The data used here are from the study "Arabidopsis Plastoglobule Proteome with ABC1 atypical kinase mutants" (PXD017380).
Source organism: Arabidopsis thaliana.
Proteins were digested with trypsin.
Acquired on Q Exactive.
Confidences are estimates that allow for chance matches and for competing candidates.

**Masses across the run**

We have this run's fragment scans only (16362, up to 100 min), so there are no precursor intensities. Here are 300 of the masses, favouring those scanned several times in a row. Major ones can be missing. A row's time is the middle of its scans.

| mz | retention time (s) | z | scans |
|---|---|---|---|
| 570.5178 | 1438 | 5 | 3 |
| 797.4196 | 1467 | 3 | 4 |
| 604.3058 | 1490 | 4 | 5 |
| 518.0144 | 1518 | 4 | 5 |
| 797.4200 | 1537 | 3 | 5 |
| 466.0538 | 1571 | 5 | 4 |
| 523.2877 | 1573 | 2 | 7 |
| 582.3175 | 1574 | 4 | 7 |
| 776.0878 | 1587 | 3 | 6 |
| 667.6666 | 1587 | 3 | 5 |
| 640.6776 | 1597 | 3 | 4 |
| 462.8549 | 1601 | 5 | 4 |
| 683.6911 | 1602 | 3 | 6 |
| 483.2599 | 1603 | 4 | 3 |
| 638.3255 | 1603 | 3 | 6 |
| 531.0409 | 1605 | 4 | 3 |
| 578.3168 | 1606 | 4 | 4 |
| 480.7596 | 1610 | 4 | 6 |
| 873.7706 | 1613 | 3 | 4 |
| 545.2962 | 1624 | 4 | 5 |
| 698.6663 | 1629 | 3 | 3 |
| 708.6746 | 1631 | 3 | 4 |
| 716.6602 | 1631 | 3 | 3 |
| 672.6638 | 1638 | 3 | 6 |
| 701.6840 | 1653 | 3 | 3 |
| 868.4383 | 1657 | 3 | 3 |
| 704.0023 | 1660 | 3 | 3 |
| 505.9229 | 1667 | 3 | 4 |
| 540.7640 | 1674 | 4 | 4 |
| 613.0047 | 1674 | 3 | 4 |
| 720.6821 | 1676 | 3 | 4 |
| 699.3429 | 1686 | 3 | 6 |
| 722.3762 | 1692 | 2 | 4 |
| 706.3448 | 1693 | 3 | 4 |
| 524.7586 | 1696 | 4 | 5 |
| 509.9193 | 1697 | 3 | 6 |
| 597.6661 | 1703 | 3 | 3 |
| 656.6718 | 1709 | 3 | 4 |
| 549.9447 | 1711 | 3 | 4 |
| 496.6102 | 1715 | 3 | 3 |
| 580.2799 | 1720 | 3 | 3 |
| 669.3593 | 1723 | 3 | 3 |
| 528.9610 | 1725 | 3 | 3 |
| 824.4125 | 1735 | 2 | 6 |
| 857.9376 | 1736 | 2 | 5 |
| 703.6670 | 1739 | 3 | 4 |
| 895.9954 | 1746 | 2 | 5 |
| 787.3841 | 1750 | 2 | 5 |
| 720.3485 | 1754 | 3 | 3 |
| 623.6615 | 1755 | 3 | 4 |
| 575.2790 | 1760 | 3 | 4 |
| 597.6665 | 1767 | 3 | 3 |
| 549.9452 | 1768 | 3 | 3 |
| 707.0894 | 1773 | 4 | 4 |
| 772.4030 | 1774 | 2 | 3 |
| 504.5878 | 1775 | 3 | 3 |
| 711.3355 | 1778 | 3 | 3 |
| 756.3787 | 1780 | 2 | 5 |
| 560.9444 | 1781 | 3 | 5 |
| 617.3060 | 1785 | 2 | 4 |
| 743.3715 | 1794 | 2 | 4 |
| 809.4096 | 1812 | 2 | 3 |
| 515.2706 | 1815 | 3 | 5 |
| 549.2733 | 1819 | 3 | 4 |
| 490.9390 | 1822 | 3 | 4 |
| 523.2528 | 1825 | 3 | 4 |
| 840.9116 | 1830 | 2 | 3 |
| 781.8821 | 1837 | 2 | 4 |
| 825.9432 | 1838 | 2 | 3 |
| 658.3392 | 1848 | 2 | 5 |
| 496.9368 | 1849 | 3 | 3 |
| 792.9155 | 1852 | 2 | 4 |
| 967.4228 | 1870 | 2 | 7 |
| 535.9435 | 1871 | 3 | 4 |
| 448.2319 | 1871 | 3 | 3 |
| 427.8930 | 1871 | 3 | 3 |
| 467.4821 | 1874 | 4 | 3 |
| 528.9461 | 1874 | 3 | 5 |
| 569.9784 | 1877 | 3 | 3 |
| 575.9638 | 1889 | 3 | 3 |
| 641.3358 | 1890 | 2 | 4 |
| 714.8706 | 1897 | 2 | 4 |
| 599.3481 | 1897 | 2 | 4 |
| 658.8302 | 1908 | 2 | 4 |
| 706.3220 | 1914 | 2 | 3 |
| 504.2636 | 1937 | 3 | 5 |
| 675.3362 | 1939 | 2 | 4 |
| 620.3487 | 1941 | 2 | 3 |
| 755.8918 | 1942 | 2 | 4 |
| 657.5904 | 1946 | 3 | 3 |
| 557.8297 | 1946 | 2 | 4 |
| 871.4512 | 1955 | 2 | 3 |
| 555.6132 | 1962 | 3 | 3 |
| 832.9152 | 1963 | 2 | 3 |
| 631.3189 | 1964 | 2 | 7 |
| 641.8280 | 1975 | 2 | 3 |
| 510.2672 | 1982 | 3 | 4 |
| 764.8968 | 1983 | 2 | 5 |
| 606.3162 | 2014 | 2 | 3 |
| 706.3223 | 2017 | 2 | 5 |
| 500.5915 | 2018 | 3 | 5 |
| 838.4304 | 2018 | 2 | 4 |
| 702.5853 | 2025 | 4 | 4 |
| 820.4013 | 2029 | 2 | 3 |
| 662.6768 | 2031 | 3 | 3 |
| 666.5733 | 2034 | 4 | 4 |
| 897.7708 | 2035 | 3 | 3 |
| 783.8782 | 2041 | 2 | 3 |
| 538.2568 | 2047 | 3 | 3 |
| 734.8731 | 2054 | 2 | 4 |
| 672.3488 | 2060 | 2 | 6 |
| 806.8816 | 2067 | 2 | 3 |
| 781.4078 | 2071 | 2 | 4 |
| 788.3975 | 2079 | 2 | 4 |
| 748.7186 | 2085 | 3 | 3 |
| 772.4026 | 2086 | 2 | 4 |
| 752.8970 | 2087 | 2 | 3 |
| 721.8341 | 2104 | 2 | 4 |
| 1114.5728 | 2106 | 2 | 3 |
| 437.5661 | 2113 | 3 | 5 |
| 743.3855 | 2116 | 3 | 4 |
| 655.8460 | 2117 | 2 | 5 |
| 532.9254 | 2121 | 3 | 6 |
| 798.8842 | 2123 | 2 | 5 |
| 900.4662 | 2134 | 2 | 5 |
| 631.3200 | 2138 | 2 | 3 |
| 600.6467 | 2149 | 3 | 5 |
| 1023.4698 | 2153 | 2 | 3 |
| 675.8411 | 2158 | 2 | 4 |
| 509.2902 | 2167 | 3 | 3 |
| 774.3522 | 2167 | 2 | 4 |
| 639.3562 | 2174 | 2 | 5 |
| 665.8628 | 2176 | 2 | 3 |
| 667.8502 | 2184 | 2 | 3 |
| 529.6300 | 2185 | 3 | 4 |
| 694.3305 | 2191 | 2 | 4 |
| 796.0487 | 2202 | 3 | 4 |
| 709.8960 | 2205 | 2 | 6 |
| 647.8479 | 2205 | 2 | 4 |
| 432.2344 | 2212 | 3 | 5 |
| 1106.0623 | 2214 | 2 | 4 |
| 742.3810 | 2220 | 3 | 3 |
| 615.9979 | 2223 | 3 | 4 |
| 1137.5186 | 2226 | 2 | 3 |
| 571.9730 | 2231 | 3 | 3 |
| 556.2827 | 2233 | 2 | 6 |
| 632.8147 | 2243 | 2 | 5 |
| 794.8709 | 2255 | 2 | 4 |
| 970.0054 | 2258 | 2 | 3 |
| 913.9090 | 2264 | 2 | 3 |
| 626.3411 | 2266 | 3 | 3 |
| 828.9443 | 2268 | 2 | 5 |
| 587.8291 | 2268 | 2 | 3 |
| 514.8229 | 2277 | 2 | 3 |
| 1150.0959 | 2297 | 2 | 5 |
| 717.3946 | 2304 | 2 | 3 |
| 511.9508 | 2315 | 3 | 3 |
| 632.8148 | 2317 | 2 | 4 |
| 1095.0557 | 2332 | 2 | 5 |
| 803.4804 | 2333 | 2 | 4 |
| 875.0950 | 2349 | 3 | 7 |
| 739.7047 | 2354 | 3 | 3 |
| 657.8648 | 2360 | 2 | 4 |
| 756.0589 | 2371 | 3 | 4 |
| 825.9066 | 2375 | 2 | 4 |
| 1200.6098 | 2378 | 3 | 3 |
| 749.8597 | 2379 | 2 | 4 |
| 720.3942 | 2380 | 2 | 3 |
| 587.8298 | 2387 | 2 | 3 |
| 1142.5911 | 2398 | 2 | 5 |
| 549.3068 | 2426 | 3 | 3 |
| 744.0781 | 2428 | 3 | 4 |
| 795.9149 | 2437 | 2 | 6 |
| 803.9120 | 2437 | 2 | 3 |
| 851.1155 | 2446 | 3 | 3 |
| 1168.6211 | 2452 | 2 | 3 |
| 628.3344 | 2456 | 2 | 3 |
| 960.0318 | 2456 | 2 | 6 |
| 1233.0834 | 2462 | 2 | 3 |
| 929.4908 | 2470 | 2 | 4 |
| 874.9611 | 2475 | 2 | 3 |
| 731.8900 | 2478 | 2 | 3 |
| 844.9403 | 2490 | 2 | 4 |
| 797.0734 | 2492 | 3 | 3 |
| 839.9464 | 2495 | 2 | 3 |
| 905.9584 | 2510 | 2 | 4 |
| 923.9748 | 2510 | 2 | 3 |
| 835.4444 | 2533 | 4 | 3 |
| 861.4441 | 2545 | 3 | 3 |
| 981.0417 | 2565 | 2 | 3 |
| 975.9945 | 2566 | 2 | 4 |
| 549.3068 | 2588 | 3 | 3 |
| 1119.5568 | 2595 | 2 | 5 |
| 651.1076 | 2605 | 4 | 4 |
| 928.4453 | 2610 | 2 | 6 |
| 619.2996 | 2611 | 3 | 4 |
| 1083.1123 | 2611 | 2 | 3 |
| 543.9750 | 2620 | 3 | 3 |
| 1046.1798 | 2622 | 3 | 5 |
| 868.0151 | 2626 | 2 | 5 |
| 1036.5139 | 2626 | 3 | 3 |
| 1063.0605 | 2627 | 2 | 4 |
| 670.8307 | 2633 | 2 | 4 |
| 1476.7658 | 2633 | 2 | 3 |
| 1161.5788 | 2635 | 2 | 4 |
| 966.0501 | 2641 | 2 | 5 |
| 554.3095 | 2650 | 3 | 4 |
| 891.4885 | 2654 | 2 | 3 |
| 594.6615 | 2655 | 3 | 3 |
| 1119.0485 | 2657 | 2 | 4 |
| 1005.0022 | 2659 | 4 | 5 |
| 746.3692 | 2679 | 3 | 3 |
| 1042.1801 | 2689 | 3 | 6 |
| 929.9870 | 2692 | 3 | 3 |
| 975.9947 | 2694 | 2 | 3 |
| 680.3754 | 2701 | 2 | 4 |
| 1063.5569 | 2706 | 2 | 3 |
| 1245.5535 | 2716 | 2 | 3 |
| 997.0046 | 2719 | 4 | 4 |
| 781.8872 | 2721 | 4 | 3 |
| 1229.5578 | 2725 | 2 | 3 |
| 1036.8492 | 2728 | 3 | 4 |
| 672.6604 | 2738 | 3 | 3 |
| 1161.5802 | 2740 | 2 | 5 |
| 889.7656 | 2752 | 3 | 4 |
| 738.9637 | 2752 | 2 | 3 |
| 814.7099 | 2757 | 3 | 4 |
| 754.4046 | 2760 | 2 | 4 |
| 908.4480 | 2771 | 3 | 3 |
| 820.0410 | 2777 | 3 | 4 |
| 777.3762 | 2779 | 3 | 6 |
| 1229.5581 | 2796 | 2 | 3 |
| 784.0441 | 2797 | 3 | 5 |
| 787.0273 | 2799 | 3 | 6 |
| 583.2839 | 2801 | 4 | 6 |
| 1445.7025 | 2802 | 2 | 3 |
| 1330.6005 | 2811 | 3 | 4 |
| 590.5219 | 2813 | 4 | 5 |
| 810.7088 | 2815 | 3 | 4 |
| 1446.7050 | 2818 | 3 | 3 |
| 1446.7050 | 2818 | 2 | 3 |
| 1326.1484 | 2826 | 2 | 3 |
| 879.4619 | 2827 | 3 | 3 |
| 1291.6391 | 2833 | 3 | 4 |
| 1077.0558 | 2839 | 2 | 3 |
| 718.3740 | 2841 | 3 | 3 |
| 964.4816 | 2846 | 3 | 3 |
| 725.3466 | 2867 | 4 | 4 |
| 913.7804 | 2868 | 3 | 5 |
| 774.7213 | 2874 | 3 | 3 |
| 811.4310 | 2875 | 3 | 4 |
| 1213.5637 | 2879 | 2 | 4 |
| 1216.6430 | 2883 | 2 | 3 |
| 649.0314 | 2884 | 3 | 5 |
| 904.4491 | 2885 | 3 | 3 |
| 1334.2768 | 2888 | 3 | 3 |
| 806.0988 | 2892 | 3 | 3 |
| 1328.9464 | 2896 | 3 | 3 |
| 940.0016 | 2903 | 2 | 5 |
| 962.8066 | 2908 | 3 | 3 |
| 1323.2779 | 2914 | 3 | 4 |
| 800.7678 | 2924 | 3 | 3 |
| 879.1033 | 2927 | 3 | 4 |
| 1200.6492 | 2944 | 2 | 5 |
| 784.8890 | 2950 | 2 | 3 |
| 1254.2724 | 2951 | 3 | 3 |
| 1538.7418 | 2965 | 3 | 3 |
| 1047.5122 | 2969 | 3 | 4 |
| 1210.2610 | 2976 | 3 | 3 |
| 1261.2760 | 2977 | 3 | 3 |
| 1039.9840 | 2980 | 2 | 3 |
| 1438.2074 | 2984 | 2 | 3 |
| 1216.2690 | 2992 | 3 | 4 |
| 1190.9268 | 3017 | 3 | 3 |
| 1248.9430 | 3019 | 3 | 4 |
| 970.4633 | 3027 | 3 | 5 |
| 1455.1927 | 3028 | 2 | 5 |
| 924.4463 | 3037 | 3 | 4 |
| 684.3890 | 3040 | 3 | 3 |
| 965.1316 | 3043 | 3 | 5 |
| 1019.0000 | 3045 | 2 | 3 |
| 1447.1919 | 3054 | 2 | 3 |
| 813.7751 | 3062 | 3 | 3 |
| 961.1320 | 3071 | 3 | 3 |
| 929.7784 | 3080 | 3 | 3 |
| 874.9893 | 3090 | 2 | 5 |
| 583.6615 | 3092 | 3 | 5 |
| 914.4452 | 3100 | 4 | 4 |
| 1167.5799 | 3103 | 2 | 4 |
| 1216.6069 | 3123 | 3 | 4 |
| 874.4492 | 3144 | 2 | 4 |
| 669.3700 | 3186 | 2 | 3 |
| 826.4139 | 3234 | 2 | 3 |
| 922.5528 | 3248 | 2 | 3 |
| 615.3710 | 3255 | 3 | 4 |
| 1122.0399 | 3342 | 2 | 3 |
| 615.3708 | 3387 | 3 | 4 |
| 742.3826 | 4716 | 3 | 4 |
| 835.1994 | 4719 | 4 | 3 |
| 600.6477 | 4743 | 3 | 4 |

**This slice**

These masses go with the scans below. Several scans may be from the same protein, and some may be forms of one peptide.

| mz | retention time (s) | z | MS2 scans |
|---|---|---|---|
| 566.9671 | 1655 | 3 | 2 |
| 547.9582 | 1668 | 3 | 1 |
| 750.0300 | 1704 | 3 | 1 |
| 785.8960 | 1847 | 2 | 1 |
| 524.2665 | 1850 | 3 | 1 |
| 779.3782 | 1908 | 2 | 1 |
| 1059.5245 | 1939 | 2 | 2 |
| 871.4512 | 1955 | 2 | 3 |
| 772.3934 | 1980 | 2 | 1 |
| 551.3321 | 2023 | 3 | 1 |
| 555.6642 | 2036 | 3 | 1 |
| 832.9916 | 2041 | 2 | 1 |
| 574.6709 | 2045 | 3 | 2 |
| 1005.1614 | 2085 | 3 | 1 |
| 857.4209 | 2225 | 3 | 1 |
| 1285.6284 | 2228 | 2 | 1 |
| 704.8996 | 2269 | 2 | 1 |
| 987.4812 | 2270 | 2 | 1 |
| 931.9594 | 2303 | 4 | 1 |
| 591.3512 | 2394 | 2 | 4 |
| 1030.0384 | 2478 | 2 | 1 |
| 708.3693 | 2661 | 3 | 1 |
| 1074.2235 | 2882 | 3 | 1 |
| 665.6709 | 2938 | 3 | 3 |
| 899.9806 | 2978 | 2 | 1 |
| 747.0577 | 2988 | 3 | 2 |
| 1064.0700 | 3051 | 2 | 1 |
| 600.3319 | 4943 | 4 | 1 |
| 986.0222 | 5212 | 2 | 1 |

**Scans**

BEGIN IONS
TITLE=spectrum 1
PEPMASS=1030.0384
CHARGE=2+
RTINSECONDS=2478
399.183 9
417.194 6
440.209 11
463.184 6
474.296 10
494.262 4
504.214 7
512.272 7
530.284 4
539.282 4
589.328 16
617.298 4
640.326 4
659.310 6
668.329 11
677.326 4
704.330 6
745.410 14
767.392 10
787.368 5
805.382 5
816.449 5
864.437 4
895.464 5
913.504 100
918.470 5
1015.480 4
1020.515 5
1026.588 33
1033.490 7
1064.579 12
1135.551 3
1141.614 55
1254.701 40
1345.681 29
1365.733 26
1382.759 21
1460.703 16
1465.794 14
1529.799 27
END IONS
Assignments:
474.296 y4
589.328 y5
745.410 y7
816.449 y8
913.504 y9
1026.588 y10
1141.614 y11
1254.701 y12
1382.759 y13
1529.799 y14
417.194 b4
530.284 b5
677.326 b6
805.382 b7
918.470 b8
1033.490 b9
1365.733 y13-NH3
1465.794 y14-CH4SO
399.183 b4-H2O
512.272 b5-H2O
659.310 b6-H2O
787.368 b7-H2O
1015.480 b9-H2O
504.214 internal-M(ox)QLD
539.282 internal-PAGVDV
Candidate: TIDSLM(ox)QLDLPAGVDVEVK (confident)
Protein: Small ribosomal subunit protein uS10c (RPS10, Q9LK61)

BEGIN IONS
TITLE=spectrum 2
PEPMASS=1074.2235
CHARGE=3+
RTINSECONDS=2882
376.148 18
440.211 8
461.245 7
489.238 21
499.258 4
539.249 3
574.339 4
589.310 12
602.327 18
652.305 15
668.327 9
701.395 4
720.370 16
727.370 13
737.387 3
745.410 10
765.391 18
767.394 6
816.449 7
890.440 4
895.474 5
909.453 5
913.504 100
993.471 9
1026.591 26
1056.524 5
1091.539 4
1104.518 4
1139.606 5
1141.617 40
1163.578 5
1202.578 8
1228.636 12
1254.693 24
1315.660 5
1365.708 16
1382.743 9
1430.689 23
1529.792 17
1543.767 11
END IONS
Compared with scan 1, the neutral mass is about 1161.59 Da heavier. Recurring here: that scan's y7, y8, y9, y10, y11, y12, y13 and y14.
Assignments:
589.310 y5
745.410 y7
816.449 y8
913.504 y9
1026.591 y10
1141.617 y11
1254.693 y12
1382.743 y13
1529.792 y14
1228.636 y23++
376.148 b3
489.238 b4
602.327 b5
765.391 b6
895.474 y9-H2O
1365.708 y13-NH3
461.245 a4
737.387 a6
Candidate: M(ox)IDILYPTAQTIDSLM(ox)QLDLPAGVDVEVK (fairly confident)
Protein: Small ribosomal subunit protein uS10c (RPS10, Q9LK61)

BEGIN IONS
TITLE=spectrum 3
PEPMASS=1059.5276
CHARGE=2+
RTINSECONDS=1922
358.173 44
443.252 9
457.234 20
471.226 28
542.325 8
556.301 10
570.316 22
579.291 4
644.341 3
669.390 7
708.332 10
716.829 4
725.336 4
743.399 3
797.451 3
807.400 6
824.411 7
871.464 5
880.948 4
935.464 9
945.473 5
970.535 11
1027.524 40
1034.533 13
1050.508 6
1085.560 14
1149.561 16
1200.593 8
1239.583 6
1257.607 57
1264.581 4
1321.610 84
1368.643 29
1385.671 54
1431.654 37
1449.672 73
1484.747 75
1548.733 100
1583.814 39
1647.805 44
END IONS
Assignments:
579.291 y4
708.332 y5
807.400 y6
935.464 y7
1034.533 y8
1149.561 y9
1264.581 y10
1321.610 y11
1449.672 y12
725.336 y12++
1548.733 y13
1647.805 y14
824.411 y14++
880.948 y15++
945.473 y16++
570.316 b5
669.390 b6
797.451 b7
644.341 y5-CH4SO
871.464 y7-CH4SO
970.535 y8-CH4SO
1085.560 y9-CH4SO
1200.593 y10-CH4SO
1257.607 y11-CH4SO
1385.671 y12-CH4SO
1431.654 y12-H2O
716.829 y12-NH3++
1484.747 y13-CH4SO
1583.814 y14-CH4SO
1027.524 precursor-CH4SO++
1050.508 precursor-H2O++
457.234 internal-DEIV
Candidate: LDEIVVQGDDVQVEEM(ox)RK (confident)
Protein: Protein COFACTOR ASSEMBLY OF COMPLEX C SUBUNIT B CCB1, chloroplastic (CCB1, Q9LSE4)

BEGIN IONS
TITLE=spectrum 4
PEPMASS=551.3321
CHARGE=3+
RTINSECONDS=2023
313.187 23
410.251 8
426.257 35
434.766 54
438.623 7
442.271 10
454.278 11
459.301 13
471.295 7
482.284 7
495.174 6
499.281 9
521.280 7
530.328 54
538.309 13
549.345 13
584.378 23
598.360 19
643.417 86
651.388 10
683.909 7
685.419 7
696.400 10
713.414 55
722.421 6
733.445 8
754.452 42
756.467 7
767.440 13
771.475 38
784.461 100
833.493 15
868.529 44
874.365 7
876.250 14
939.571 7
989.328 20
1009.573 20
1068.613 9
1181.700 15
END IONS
Assignments:
459.301 y4
530.328 y5
643.417 y6
771.475 y7
868.529 y8
434.766 y8++
939.571 y9
1068.613 y10
1181.700 y11
683.909 y12++
733.445 y13++
471.295 b4
584.378 b5
713.414 b6
784.461 b7
1009.573 b9
442.271 y4-NH3
754.452 y7-NH3
426.257 y8-NH3++
696.400 b6-NH3
767.440 b7-NH3
756.467 a7
313.187 internal-QLA
651.388 internal-PQLAQI
Candidate: SVVK(cam)LEAPQLAQIAK (fairly confident)
Protein: ATP synthase subunit delta, chloroplastic (ATPD, Q9SSS9)

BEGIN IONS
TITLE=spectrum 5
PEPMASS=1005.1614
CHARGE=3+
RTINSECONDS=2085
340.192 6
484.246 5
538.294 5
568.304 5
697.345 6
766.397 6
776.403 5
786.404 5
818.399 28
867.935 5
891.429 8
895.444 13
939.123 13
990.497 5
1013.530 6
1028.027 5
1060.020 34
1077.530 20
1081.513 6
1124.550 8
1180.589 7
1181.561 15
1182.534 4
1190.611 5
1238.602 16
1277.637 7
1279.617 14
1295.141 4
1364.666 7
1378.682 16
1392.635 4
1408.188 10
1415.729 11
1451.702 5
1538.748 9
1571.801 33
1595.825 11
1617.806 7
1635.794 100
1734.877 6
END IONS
Assignments:
776.403 y7
891.429 y8
990.497 y9
1077.530 y10
1190.611 y11
1277.637 y12
1364.666 y13
1451.702 y14
1538.748 y15
1635.794 y16
818.399 y16++
1734.877 y17
867.935 y17++
1060.020 y21++
1124.550 y22++
1238.602 y24++
1295.141 y25++
1408.188 y27++
939.123 y27+++
538.294 b5
766.397 b7
895.444 b8
1279.617 b12
1378.682 b13
1013.530 y10-CH4SO
1571.801 y16-CH4SO
1617.806 y16-H2O
786.404 y16-CH4SO++
1028.027 y21-CH4SO++
484.246 internal-PASEV
568.304 internal-PEILD
697.345 internal-PEILDE
Candidate: PTPEILDEPASEVPSSSSISVDADKM(ox)APK (fairly confident); else PTPEILDEPASEVPSSSSISVDADKMAP(ox)K (doubtful)
The doubt is over which residue is modified.
Protein: Small ribosomal subunit protein uS10c (RPS10, Q9LK61)

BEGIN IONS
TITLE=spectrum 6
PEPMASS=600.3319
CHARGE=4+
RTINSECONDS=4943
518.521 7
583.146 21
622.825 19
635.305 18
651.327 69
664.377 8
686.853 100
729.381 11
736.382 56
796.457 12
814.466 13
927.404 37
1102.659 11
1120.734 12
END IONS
Assignments:
622.825 y11++
651.327 y12++
686.853 y13++
736.382 y14++
814.466 b8
796.457 b8-H2O
Candidate: VKTVIDASLVAGFTIRYGESGSK (tentative)
Protein: ATP synthase subunit delta, chloroplastic (ATPD, Q9SSS9), if the peptide is right

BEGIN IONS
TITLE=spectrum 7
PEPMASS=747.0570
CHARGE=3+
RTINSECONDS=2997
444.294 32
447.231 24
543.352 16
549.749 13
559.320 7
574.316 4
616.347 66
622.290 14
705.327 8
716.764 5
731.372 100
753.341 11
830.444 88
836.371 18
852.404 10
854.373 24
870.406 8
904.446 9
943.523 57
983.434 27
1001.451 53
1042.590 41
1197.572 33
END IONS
Assignments:
444.294 y4
559.320 y5
616.347 y6
731.372 y7
830.444 y8
943.523 y9
1042.590 y10
753.341 b6
854.373 b7
1001.451 b8
1197.572 b10
836.371 b7-H2O
983.434 b8-H2O
622.290 internal-PTFFE
Candidate: MPTFFETFPVVLVDGDGIVR (confident)
Protein: Photosystem II CP47 reaction center protein (psbB, P56777)

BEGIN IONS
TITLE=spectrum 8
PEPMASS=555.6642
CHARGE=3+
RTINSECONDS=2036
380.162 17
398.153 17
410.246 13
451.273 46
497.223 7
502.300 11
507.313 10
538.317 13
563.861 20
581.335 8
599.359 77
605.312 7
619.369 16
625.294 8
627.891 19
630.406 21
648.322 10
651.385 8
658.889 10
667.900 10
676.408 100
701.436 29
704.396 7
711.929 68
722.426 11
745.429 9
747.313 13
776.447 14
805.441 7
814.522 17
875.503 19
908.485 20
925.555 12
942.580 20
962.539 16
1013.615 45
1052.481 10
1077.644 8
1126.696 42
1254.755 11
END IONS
Assignments:
502.300 y4
630.406 y5
701.436 y6
814.522 y7
942.580 y8
1013.615 y9
507.313 y9++
1126.696 y10
563.861 y10++
1254.755 y11
627.891 y11++
676.408 y12++
451.273 y12+++
711.929 y13++
776.447 y14++
925.555 y8-NH3
619.369 y11-NH3++
667.900 y12-NH3++
651.385 internal-PQLAQI
Candidate: LEAPQLAQIAKQVQK (confident)
Protein: ATP synthase subunit delta, chloroplastic (ATPD, Q9SSS9)

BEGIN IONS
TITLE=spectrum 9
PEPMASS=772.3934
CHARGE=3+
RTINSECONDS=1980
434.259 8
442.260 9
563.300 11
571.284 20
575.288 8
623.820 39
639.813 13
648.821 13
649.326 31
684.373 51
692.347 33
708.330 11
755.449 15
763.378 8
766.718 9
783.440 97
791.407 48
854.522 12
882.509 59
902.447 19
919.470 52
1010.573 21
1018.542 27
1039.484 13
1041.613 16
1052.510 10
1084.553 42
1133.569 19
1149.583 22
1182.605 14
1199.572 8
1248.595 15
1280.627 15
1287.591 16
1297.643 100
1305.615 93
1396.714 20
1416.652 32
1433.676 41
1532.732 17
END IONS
Assignments:
434.259 y3
563.300 y4
692.347 y5
791.407 y6
919.470 y7
1018.542 y8
1133.569 y9
1248.595 y10
1305.615 y11
1433.676 y12
1532.732 y13
571.284 b5
684.373 b6
783.440 b7
882.509 b8
1010.573 b9
1182.605 b11
1297.643 b12
649.326 b12++
1396.714 b13
902.447 y7-NH3
1416.652 y12-NH3
708.330 y12-H2O++
1280.627 b12-NH3
755.449 a7
766.718 precursor-NH3+++
Candidate: GRLDEIVVQGDDVQVEEMRK (confident)
Protein: Protein COFACTOR ASSEMBLY OF COMPLEX C SUBUNIT B CCB1, chloroplastic (CCB1, Q9LSE4)

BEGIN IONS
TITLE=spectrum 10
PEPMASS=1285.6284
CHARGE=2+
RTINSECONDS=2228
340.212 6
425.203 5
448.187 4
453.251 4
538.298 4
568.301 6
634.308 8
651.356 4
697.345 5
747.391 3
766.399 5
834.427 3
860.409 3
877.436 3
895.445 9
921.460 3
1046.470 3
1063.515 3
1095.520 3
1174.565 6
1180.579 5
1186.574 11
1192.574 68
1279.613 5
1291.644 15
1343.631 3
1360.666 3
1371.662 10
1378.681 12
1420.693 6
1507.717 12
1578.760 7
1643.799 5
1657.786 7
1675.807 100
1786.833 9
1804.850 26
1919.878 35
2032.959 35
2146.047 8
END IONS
Relative to scan 5, this peptide measures about 443.22 Da lighter. The peaks in common include that scan's b7, b8, b12 and b13. Shifted by that mass: that scan's y10 to 634.308 (y6 here), y11 to 747.391 (y7 here), y12 to 834.427 (y8 here), y13 to 921.460 (y9 here), y15 to 1095.520 (y11 here).
Assignments:
634.308 y6
747.391 y7
834.427 y8
921.460 y9
1095.520 y11
1192.574 y12
1291.644 y13
1420.693 y14
1507.717 y15
1578.760 y16
1675.807 y17
1804.850 y18
1919.878 y19
2032.959 y20
2146.047 y21
1186.574 y23++
425.203 b4
766.399 b7
895.445 b8
1279.613 b12
1378.681 b13
1174.565 y12-H2O
1657.786 y17-H2O
1786.833 y18-H2O
877.436 b8-H2O
1360.666 b13-H2O
568.301 internal-PEILD
697.345 internal-PEILDE
Candidate: PTPEILDEPASEVPSSSSISVDADK (confident)
Protein: Small ribosomal subunit protein uS10c (RPS10, Q9LK61)

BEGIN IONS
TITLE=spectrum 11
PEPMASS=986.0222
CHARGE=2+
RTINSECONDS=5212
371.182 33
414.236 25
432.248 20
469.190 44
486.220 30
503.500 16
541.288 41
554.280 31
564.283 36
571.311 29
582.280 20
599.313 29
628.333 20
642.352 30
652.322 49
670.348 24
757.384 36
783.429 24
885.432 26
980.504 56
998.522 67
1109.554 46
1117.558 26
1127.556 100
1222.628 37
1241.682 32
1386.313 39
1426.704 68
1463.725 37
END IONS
Assignments:
432.248 y4
486.220 b4
599.313 b5
670.348 b6
757.384 b7
885.432 b8
998.522 b9
1127.556 b10
1426.704 b13
414.236 y4-H2O
469.190 b4-NH3
582.280 b5-NH3
652.322 b6-H2O
980.504 b9-H2O
1109.554 b10-H2O
1222.628 b11-H2O
571.311 a5
642.352 a6
Candidate: QLEDIASQLELGEIQLAT (confident)
Protein: ATP synthase subunit delta, chloroplastic (ATPD, Q9SSS9)

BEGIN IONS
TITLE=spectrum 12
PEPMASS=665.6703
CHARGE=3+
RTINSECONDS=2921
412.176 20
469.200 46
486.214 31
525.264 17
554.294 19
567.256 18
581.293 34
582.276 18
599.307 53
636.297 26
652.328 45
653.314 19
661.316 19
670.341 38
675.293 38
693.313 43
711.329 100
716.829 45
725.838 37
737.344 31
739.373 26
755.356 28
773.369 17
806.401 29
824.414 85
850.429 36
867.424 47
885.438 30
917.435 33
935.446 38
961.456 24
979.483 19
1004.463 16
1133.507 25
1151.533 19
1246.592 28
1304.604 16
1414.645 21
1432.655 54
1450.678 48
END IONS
Assignments:
486.214 b4
599.307 b5
670.341 b6
885.438 b8
1151.533 b10
1450.678 b13
979.483 y9-H2O
469.200 b4-NH3
581.293 b5-H2O
582.276 b5-NH3
652.328 b6-H2O
653.314 b6-NH3
739.373 b7-H2O
867.424 b8-H2O
1133.507 b10-H2O
1246.592 b11-H2O
1304.604 b12-NH3
1432.655 b13-H2O
Candidate: QLEDIASQLELGEIQLAT, carrying an aluminium ion in place of three protons (+23.958 Da) at an undetermined site (tentative)
Protein: ATP synthase subunit delta, chloroplastic (ATPD, Q9SSS9), if the peptide is right

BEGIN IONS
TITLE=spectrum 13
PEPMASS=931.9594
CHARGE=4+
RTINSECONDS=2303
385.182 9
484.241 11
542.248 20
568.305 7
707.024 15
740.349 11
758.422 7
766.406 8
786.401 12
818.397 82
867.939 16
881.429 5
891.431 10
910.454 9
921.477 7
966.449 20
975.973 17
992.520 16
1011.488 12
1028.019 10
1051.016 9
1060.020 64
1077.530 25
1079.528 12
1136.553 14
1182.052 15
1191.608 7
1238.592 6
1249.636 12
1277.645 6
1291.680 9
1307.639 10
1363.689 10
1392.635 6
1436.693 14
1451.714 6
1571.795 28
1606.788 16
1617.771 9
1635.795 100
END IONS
Compared with scan 5, this peptide measures about 711.35 Da heavier. Shared peaks include scan 5's y10, y12, y14, y16, y16++, y17++, y21++ and y24++. Shifted by that mass: scan 5's b5 to 1249.636 (b12 here), b8 to 1606.788 (b15 here).
Assignments:
891.431 y8
1077.530 y10
1277.645 y12
1451.714 y14
1635.795 y16
818.397 y16++
867.939 y17++
975.973 y19++
1011.488 y20++
1060.020 y21++
1182.052 y23++
1238.592 y24++
484.241 b5
910.454 b9
1136.553 b11
1249.636 b12
1606.788 b15
1571.795 y16-CH4SO
1617.771 y16-H2O
786.401 y16-CH4SO++
1028.019 y21-CH4SO++
1051.016 y21-H2O++
542.248 internal-PDTLD
Candidate: AVPDTLDPTPEILDEPASEVPSSSSISVDADKM(ox)APK (fairly confident)
Protein: Small ribosomal subunit protein uS10c (RPS10, Q9LK61)

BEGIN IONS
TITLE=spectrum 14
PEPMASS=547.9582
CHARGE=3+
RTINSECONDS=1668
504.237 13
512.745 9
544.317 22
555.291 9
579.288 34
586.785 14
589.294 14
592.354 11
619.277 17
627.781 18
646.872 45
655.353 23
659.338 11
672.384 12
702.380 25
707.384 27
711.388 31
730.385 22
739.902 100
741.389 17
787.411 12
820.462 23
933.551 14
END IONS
Assignments:
592.354 y5
707.384 y6
820.462 y7
933.551 y8
646.872 y12++
711.388 y13++
739.902 y14++
702.380 y13-H2O++
Candidate: YGESGSKLIDMSVKK (confident)
Protein: ATP synthase subunit delta, chloroplastic (ATPD, Q9SSS9)

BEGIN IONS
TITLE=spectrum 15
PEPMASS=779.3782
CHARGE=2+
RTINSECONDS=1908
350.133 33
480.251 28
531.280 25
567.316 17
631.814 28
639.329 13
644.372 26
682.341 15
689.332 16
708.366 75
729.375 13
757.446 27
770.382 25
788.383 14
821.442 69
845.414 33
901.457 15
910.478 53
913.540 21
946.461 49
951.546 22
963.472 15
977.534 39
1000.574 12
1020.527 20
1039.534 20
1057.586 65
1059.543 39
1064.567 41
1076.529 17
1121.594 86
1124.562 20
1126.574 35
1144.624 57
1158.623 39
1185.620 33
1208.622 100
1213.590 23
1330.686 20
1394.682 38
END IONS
Assignments:
480.251 y4
708.366 y6
821.442 y7
977.534 y8
1064.567 y9
1121.594 y10
1208.622 y11
1394.682 y13
350.133 b3
963.472 b9
531.280 y5-CH4SO
757.446 y7-CH4SO
913.540 y8-CH4SO
1000.574 y9-CH4SO
1057.586 y10-CH4SO
1144.624 y11-CH4SO
1330.686 y13-CH4SO
689.332 y13-NH3++
946.461 b9-NH3
770.382 precursor-H2O++
Candidate: YGESGSK(fo)LIDM(ox)SVK (fairly confident)
Protein: ATP synthase subunit delta, chloroplastic (ATPD, Q9SSS9)

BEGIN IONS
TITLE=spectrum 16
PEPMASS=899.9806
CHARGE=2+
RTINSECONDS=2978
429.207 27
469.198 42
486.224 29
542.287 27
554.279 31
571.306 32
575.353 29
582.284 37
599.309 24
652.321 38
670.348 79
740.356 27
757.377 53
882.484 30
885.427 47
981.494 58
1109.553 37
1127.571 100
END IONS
Against scan 11, the neutral mass is about 172.08 Da lighter. The peaks in common include that scan's b4, b5, b6, b7 and b10.
Assignments:
486.224 b4
599.309 b5
670.348 b6
757.377 b7
1127.571 b10
542.287 y5-NH3
469.198 b4-NH3
582.284 b5-NH3
740.356 b7-NH3
981.494 b9-NH3
1109.553 b10-H2O
Candidate: QLEDIASQLELGEIQL (fairly confident)
Protein: ATP synthase subunit delta, chloroplastic (ATPD, Q9SSS9)

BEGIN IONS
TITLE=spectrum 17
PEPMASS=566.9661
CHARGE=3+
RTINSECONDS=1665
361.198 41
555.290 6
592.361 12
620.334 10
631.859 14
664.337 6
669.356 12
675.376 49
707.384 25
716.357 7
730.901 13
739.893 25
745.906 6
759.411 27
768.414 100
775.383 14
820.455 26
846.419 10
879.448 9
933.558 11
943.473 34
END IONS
Compared with scan 14, the neutral mass is about 57.02 Da heavier. Shared peaks include scan 14's y6, y7 and y8. Shifted by that mass, divided by the ion's charge: that scan's y12++ to 675.376, y13++ to 739.893, y14++ to 768.414.
Assignments:
707.384 y6
820.455 y7
933.558 y8
631.859 y11++
675.376 y12++
739.893 y13++
768.414 y14++
730.901 y13-H2O++
759.411 y14-H2O++
Candidate: YGESGSK(cam)LIDMSVKK (leaning)
Protein: ATP synthase subunit delta, chloroplastic (ATPD, Q9SSS9), if the peptide is right

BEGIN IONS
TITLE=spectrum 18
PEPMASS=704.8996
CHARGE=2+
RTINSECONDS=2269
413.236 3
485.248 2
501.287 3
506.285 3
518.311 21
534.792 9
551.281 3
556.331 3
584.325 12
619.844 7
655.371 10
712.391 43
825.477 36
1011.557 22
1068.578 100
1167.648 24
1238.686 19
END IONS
Assignments:
518.311 y4
655.371 y5
712.391 y6
825.477 y7
1011.557 y8
506.285 y8++
1068.578 y9
534.792 y9++
1167.648 y10
1238.686 y11
619.844 y11++
584.325 b6
501.287 y4-NH3
556.331 a6
Candidate: GIAVGWLGHPVFR (confident)
Protein: Photosystem II CP47 reaction center protein (psbB, P56777)

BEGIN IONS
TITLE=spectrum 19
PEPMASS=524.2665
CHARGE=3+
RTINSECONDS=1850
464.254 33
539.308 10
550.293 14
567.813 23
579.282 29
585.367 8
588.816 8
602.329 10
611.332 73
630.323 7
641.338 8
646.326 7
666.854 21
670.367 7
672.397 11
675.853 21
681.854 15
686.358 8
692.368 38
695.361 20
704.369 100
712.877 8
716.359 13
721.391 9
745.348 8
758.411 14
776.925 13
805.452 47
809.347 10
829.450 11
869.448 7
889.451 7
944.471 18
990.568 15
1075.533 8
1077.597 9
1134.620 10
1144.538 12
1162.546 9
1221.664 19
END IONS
Relative to scan 14, the neutral mass is about 71.08 Da lighter. Shifted by that mass, divided by the ion's charge: that scan's y12++ to 611.332 (y11++ here), y13++ to 675.853 (y12++ here), y14++ to 704.369 (y13++ here).
Assignments:
464.254 y4
579.282 y5
692.368 y6
805.452 y7
990.568 y8
1077.597 y9
539.308 y9++
1134.620 y10
567.813 y10++
1221.664 y11
611.332 y11++
675.853 y12++
704.369 y13++
602.329 y11-H2O++
666.854 y12-H2O++
695.361 y13-H2O++
Candidate: YGESGSK(cam)LIDMSVK (fairly confident)
Protein: ATP synthase subunit delta, chloroplastic (ATPD, Q9SSS9)

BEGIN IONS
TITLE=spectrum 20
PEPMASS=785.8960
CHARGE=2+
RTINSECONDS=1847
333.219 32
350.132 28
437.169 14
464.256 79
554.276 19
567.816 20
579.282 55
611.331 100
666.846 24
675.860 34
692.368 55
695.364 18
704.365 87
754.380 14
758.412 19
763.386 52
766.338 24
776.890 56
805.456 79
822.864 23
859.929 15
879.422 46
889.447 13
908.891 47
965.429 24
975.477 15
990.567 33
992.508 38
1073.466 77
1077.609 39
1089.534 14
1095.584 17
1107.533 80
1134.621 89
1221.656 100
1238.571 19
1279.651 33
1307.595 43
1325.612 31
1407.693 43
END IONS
Same neutral mass as scan 19, at another charge and at about the same time. Shared peaks include that scan's y8, y9, y10, y10++, y11, y11++, y12++ and y13++.
Assignments:
333.219 y3
464.256 y4
579.282 y5
692.368 y6
805.456 y7
990.567 y8
1077.609 y9
1134.621 y10
567.816 y10++
1221.656 y11
611.331 y11++
675.860 y12++
704.365 y13++
350.132 b3
437.169 b4
766.338 b7
879.422 b8
992.508 b9
1107.533 b10
554.276 b10++
1238.571 b11
1325.612 b12
666.846 y12-H2O++
695.364 y13-H2O++
975.477 b9-NH3
1089.534 b10-H2O
1307.595 b12-H2O
776.890 precursor-H2O++
Candidate: YGESGSK(cam)LIDMSVK (fairly confident)
Protein: ATP synthase subunit delta, chloroplastic (ATPD, Q9SSS9)

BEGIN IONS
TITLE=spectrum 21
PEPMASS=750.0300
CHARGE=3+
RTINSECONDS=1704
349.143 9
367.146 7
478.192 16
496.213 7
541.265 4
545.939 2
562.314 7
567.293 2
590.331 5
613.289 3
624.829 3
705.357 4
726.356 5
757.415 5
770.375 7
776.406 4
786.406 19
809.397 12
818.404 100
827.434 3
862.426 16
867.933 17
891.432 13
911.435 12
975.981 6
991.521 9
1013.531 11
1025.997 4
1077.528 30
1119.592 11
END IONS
Compared with scan 5, the neutral mass is about 765.39 Da lighter. Shared peaks include scan 5's y7, y8, y10, y16++ and y17++. Moved by the same mass: scan 5's b13 to 613.289 (b6 here).
Assignments:
590.331 y5
705.357 y6
776.406 y7
891.432 y8
1077.528 y10
726.356 y14++
818.404 y16++
867.933 y17++
975.981 y19++
613.289 b6
827.434 y8-CH4SO
1013.531 y10-CH4SO
786.406 y16-CH4SO++
809.397 y16-H2O++
496.213 b5-H2O
Candidate: EPASEVPSSSSISVDADKM(ox)APK (leaning); else EPASEVPSSSSISVDADKMAP(ox)K (doubtful)
The doubt is over which residue is modified.
Protein: Small ribosomal subunit protein uS10c (RPS10, Q9LK61)

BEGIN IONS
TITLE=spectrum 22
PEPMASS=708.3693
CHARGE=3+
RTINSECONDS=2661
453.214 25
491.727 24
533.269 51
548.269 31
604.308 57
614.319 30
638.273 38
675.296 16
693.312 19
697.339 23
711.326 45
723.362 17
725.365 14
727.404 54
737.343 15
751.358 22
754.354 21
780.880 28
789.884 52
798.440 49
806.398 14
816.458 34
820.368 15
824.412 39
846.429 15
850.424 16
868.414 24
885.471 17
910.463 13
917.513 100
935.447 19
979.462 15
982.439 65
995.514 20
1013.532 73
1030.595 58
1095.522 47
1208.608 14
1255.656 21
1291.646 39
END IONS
Assignments:
614.319 b5
727.404 b6
798.440 b7
885.471 b8
1013.532 b9
725.365 b13++
789.884 b14++
846.429 b15++
910.463 b16++
979.462 y9-H2O
995.514 b9-H2O
780.880 b14-H2O++
Candidate: KQLEDIASQLELGEIQLAT with an aluminium ion in place of three protons (+23.958 Da) (unlocalised) (fairly confident)
Protein: ATP synthase subunit delta, chloroplastic (ATPD, Q9SSS9)

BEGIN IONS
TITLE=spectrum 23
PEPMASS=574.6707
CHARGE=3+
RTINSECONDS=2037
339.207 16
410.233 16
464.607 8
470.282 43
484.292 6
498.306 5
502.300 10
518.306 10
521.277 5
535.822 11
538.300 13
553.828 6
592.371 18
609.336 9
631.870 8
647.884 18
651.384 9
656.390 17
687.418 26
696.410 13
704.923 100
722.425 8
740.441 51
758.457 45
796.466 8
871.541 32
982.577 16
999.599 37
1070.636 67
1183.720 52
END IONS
Relative to scan 8, the neutral mass is about 57.02 Da heavier. Recurring here: that scan's y4. Moved by the same mass: that scan's y5 to 687.418, y6 to 758.457, y7 to 871.541, y8 to 999.599, y9 to 1070.636.
Assignments:
502.300 y4
687.418 y5
758.457 y6
871.541 y7
999.599 y8
1070.636 y9
535.822 y9++
1183.720 y10
592.371 y10++
656.390 y11++
704.923 y12++
470.282 y12+++
740.441 y13++
484.292 y4-H2O
982.577 y8-NH3
647.884 y11-NH3++
696.410 y12-NH3++
521.277 b5-H2O
498.306 internal-QIAK(cam)
538.300 internal-PQLAQ
651.384 internal-PQLAQI
Candidate: LEAPQLAQIAK(cam)QVQK (fairly confident)
Protein: ATP synthase subunit delta, chloroplastic (ATPD, Q9SSS9)

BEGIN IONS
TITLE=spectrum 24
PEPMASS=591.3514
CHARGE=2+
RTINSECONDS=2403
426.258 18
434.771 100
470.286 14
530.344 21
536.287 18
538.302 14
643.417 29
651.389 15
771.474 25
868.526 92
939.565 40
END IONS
Compared with scan 4, the neutral mass is about 470.29 Da lighter. Shared peaks include that scan's y6, y7, y8, y8++ and y9.
Assignments:
643.417 y6
771.474 y7
868.526 y8
434.771 y8++
939.565 y9
470.286 y9++
426.258 y8-NH3++
538.302 internal-PQLAQ
Candidate: LEAPQLAQIAK (fairly confident)
Protein: ATP synthase subunit delta, chloroplastic (ATPD, Q9SSS9)

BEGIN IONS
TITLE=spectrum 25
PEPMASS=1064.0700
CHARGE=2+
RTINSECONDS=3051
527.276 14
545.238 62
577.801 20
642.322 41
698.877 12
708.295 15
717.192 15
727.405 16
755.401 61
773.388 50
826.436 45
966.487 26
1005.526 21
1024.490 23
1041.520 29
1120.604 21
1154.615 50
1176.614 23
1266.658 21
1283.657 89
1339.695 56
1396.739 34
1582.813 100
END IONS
Relative to scan 11, this peptide measures about 156.10 Da heavier. Moved by the same mass: that scan's b4 to 642.322 (b5 here), b5 to 755.401 (b6 here), b6 to 826.436 (b7 here), b8 to 1041.520 (b9 here), b9 to 1154.615 (b10 here).
Assignments:
527.276 b4
642.322 b5
755.401 b6
826.436 b7
1041.520 b9
1154.615 b10
577.801 b10++
1283.657 b11
1396.739 b12
698.877 b12++
1582.813 b14
1024.490 b9-NH3
727.405 a6
Candidate: (fo)-KQLEDIASQLELGEIQLAT (leaning); else K(fo)QLEDIASQLELGEIQLAT (doubtful)
The doubt is over which residue is modified.
Protein: ATP synthase subunit delta, chloroplastic (ATPD, Q9SSS9), if the peptide is right

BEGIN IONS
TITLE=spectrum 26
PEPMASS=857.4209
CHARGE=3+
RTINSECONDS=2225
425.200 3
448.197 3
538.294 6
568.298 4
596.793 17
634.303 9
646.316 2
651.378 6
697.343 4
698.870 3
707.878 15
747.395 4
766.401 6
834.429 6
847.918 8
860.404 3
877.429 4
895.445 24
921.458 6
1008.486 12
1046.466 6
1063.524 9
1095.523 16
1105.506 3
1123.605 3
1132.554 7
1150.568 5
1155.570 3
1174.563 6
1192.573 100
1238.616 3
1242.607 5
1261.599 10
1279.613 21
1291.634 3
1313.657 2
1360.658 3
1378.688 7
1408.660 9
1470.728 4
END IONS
Same neutral mass as scan 10, in a different charge state and at about the same time. The peaks in common include that scan's b13, y6, y7, y8, y9, y11, y12 and y13.
Assignments:
448.197 y4
634.303 y6
747.395 y7
834.429 y8
921.458 y9
1008.486 y10
1095.523 y11
1192.573 y12
596.793 y12++
1291.634 y13
646.316 y13++
425.200 b4
538.294 b5
651.378 b6
766.401 b7
895.445 b8
1063.524 b10
1150.568 b11
1279.613 b12
1378.688 b13
1174.563 y12-H2O
877.429 b8-H2O
1132.554 b11-H2O
1261.599 b12-H2O
1360.658 b13-H2O
568.298 internal-PEILD
697.343 internal-PEILDE
Candidate: PTPEILDEPASEVPSSSSISVDADK (confident)
Protein: Small ribosomal subunit protein uS10c (RPS10, Q9LK61)

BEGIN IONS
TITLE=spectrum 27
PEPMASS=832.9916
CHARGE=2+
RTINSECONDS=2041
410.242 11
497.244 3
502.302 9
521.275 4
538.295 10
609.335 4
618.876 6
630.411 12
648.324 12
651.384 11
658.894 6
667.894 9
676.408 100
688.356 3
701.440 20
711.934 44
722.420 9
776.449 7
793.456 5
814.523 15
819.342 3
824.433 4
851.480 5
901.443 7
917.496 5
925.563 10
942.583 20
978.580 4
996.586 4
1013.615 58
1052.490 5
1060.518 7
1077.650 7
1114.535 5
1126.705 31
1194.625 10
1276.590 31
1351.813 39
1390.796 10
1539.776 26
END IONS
The same neutral mass as scan 8, at another charge and at about the same time. Shared peaks include scan 8's y6, y7, y8, y9, y10, y12++, y13++ and y14++.
Assignments:
502.302 y4
701.440 y6
814.523 y7
942.583 y8
1013.615 y9
1126.705 y10
1351.813 y12
676.408 y12++
711.934 y13++
776.449 y14++
851.480 b8
1390.796 b13
925.563 y8-NH3
996.586 y9-NH3
667.894 y12-NH3++
521.275 b5-H2O
410.242 internal-APQL
651.384 internal-PQLAQI
Candidate: LEAPQLAQIAKQVQK (confident)
Protein: ATP synthase subunit delta, chloroplastic (ATPD, Q9SSS9)

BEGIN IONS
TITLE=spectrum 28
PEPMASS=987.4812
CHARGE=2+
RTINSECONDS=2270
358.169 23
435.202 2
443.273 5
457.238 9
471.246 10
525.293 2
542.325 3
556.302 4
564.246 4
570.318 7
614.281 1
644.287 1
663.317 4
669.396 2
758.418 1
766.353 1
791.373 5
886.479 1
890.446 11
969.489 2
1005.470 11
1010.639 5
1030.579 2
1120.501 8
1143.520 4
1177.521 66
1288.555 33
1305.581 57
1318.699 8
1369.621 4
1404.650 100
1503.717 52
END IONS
Compared with scan 3, the neutral mass is about 144.09 Da lighter. Shared peaks include that scan's b5. Moved by the same mass: that scan's y4 to 435.202 (y3 here), y5 to 564.246 (y4 here), y6 to 663.317 (y5 here), y7 to 791.373 (y6 here), y8 to 890.446 (y7 here).
Assignments:
435.202 y3
564.246 y4
663.317 y5
791.373 y6
890.446 y7
1005.470 y8
1120.501 y9
1177.521 y10
1305.581 y11
1404.650 y12
1503.717 y13
471.246 b4
570.318 b5
969.489 b9
1288.555 y11-NH3
644.287 y11-H2O++
Candidate: LDEIVVQGDDVQVEEMR (confident)
Protein: Protein COFACTOR ASSEMBLY OF COMPLEX C SUBUNIT B CCB1, chloroplastic (CCB1, Q9LSE4)

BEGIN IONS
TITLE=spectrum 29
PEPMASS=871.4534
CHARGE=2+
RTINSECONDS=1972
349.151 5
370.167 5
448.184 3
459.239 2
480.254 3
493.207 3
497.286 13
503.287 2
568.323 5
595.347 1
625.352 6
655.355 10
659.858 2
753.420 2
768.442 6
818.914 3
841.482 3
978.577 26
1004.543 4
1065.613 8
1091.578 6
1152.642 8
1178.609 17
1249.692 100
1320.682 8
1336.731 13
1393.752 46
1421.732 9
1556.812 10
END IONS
Assignments:
497.286 y4
568.323 y5
655.355 y6
768.442 y7
978.577 y9
1065.613 y10
1152.642 y11
1249.692 y12
625.352 y12++
1336.731 y13
1393.752 y14
1556.812 y15
349.151 b3
493.207 b5
480.254 y4-NH3
659.858 y13-H2O++
595.347 internal-PSSPLL
Candidate: NAYGSPSSPLLSAPPQR (confident)
Protein: Thylakoid lumenal protein TL20.3, chloroplastic (TL20.3, Q8H1Q1)

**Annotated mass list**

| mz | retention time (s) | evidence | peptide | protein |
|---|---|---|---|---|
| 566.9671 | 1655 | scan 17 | YGESGSK(cam)LIDMSVKK (uncertain) | ATPD, if the peptide is right |
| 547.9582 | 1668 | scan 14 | YGESGSKLIDMSVKK | ATPD |
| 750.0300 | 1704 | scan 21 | EPASEVPSSSSISVDADKM(ox)APK (site uncertain) | RPS10 |
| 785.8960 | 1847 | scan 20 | YGESGSK(cam)LIDMSVK | ATPD |
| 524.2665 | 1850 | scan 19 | YGESGSK(cam)LIDMSVK | ATPD |
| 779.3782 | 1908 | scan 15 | YGESGSK(fo)LIDM(ox)SVK | ATPD |
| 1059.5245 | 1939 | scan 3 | LDEIVVQGDDVQVEEM(ox)RK | CCB1 |
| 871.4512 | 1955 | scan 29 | NAYGSPSSPLLSAPPQR | TL20.3 |
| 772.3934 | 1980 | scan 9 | GRLDEIVVQGDDVQVEEMRK | CCB1 |
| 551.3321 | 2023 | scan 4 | SVVK(cam)LEAPQLAQIAK | ATPD |
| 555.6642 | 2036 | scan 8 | LEAPQLAQIAKQVQK | ATPD |
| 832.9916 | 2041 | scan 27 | LEAPQLAQIAKQVQK | ATPD |
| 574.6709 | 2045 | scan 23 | LEAPQLAQIAK(cam)QVQK | ATPD |
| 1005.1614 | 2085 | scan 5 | PTPEILDEPASEVPSSSSISVDADKM(ox)APK (site uncertain) | RPS10 |
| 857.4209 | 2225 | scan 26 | PTPEILDEPASEVPSSSSISVDADK | RPS10 |
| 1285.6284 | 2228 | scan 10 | PTPEILDEPASEVPSSSSISVDADK | RPS10 |
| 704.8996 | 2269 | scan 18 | GIAVGWLGHPVFR | psbB |
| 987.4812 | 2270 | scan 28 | LDEIVVQGDDVQVEEMR | CCB1 |
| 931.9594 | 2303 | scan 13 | AVPDTLDPTPEILDEPASEVPSSSSISVDADKM(ox)APK | RPS10 |
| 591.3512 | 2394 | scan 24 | LEAPQLAQIAK | ATPD |
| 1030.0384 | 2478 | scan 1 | TIDSLM(ox)QLDLPAGVDVEVK | RPS10 |
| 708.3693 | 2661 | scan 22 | KQLEDIASQLELGEIQLAT + an aluminium ion in place of three protons (+23.958 Da) (site open) | ATPD |
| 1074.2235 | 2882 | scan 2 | M(ox)IDILYPTAQTIDSLM(ox)QLDLPAGVDVEVK | RPS10 |
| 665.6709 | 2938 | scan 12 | QLEDIASQLELGEIQLAT, carrying an aluminium ion in place of three protons (+23.958 Da) at an undetermined site (only a guess) | ATPD, if the peptide is right |
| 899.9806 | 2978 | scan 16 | QLEDIASQLELGEIQL | ATPD |
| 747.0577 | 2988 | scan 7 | MPTFFETFPVVLVDGDGIVR | psbB |
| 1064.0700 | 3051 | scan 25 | (fo)-KQLEDIASQLELGEIQLAT (uncertain) | ATPD, if the peptide is right |
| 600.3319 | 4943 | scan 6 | VKTVIDASLVAGFTIRYGESGSK (uncertain) | ATPD, if the peptide is right |
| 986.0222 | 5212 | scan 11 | QLEDIASQLELGEIQLAT | ATPD |

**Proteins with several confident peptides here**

- Scans 1, 2, 5, 10, 13, 21 and 26: 6 peptides of Small ribosomal subunit protein uS10c (RPS10, Q9LK61). These scans cover residues 57-92 and 162-190 of its 191 residues.
- Scans 3, 9 and 28: 3 peptides of Protein COFACTOR ASSEMBLY OF COMPLEX C SUBUNIT B CCB1, chloroplastic (CCB1, Q9LSE4). These scans cover residues 228-247 of its 267 residues.
- Scans 4, 8, 11, 14, 15, 16, 19, 20, 22, 23, 24 and 27: 8 peptides of ATP synthase subunit delta, chloroplastic (ATPD, Q9SSS9). These scans cover residues 159-177 and 202-234 of its 234 residues. Scans 6, 12, 17 and 25 may belong here too.
- Scans 7 and 18: 2 peptides of Photosystem II CP47 reaction center protein (psbB, P56777). These scans cover residues 335-347 and 359-378 of its 508 residues.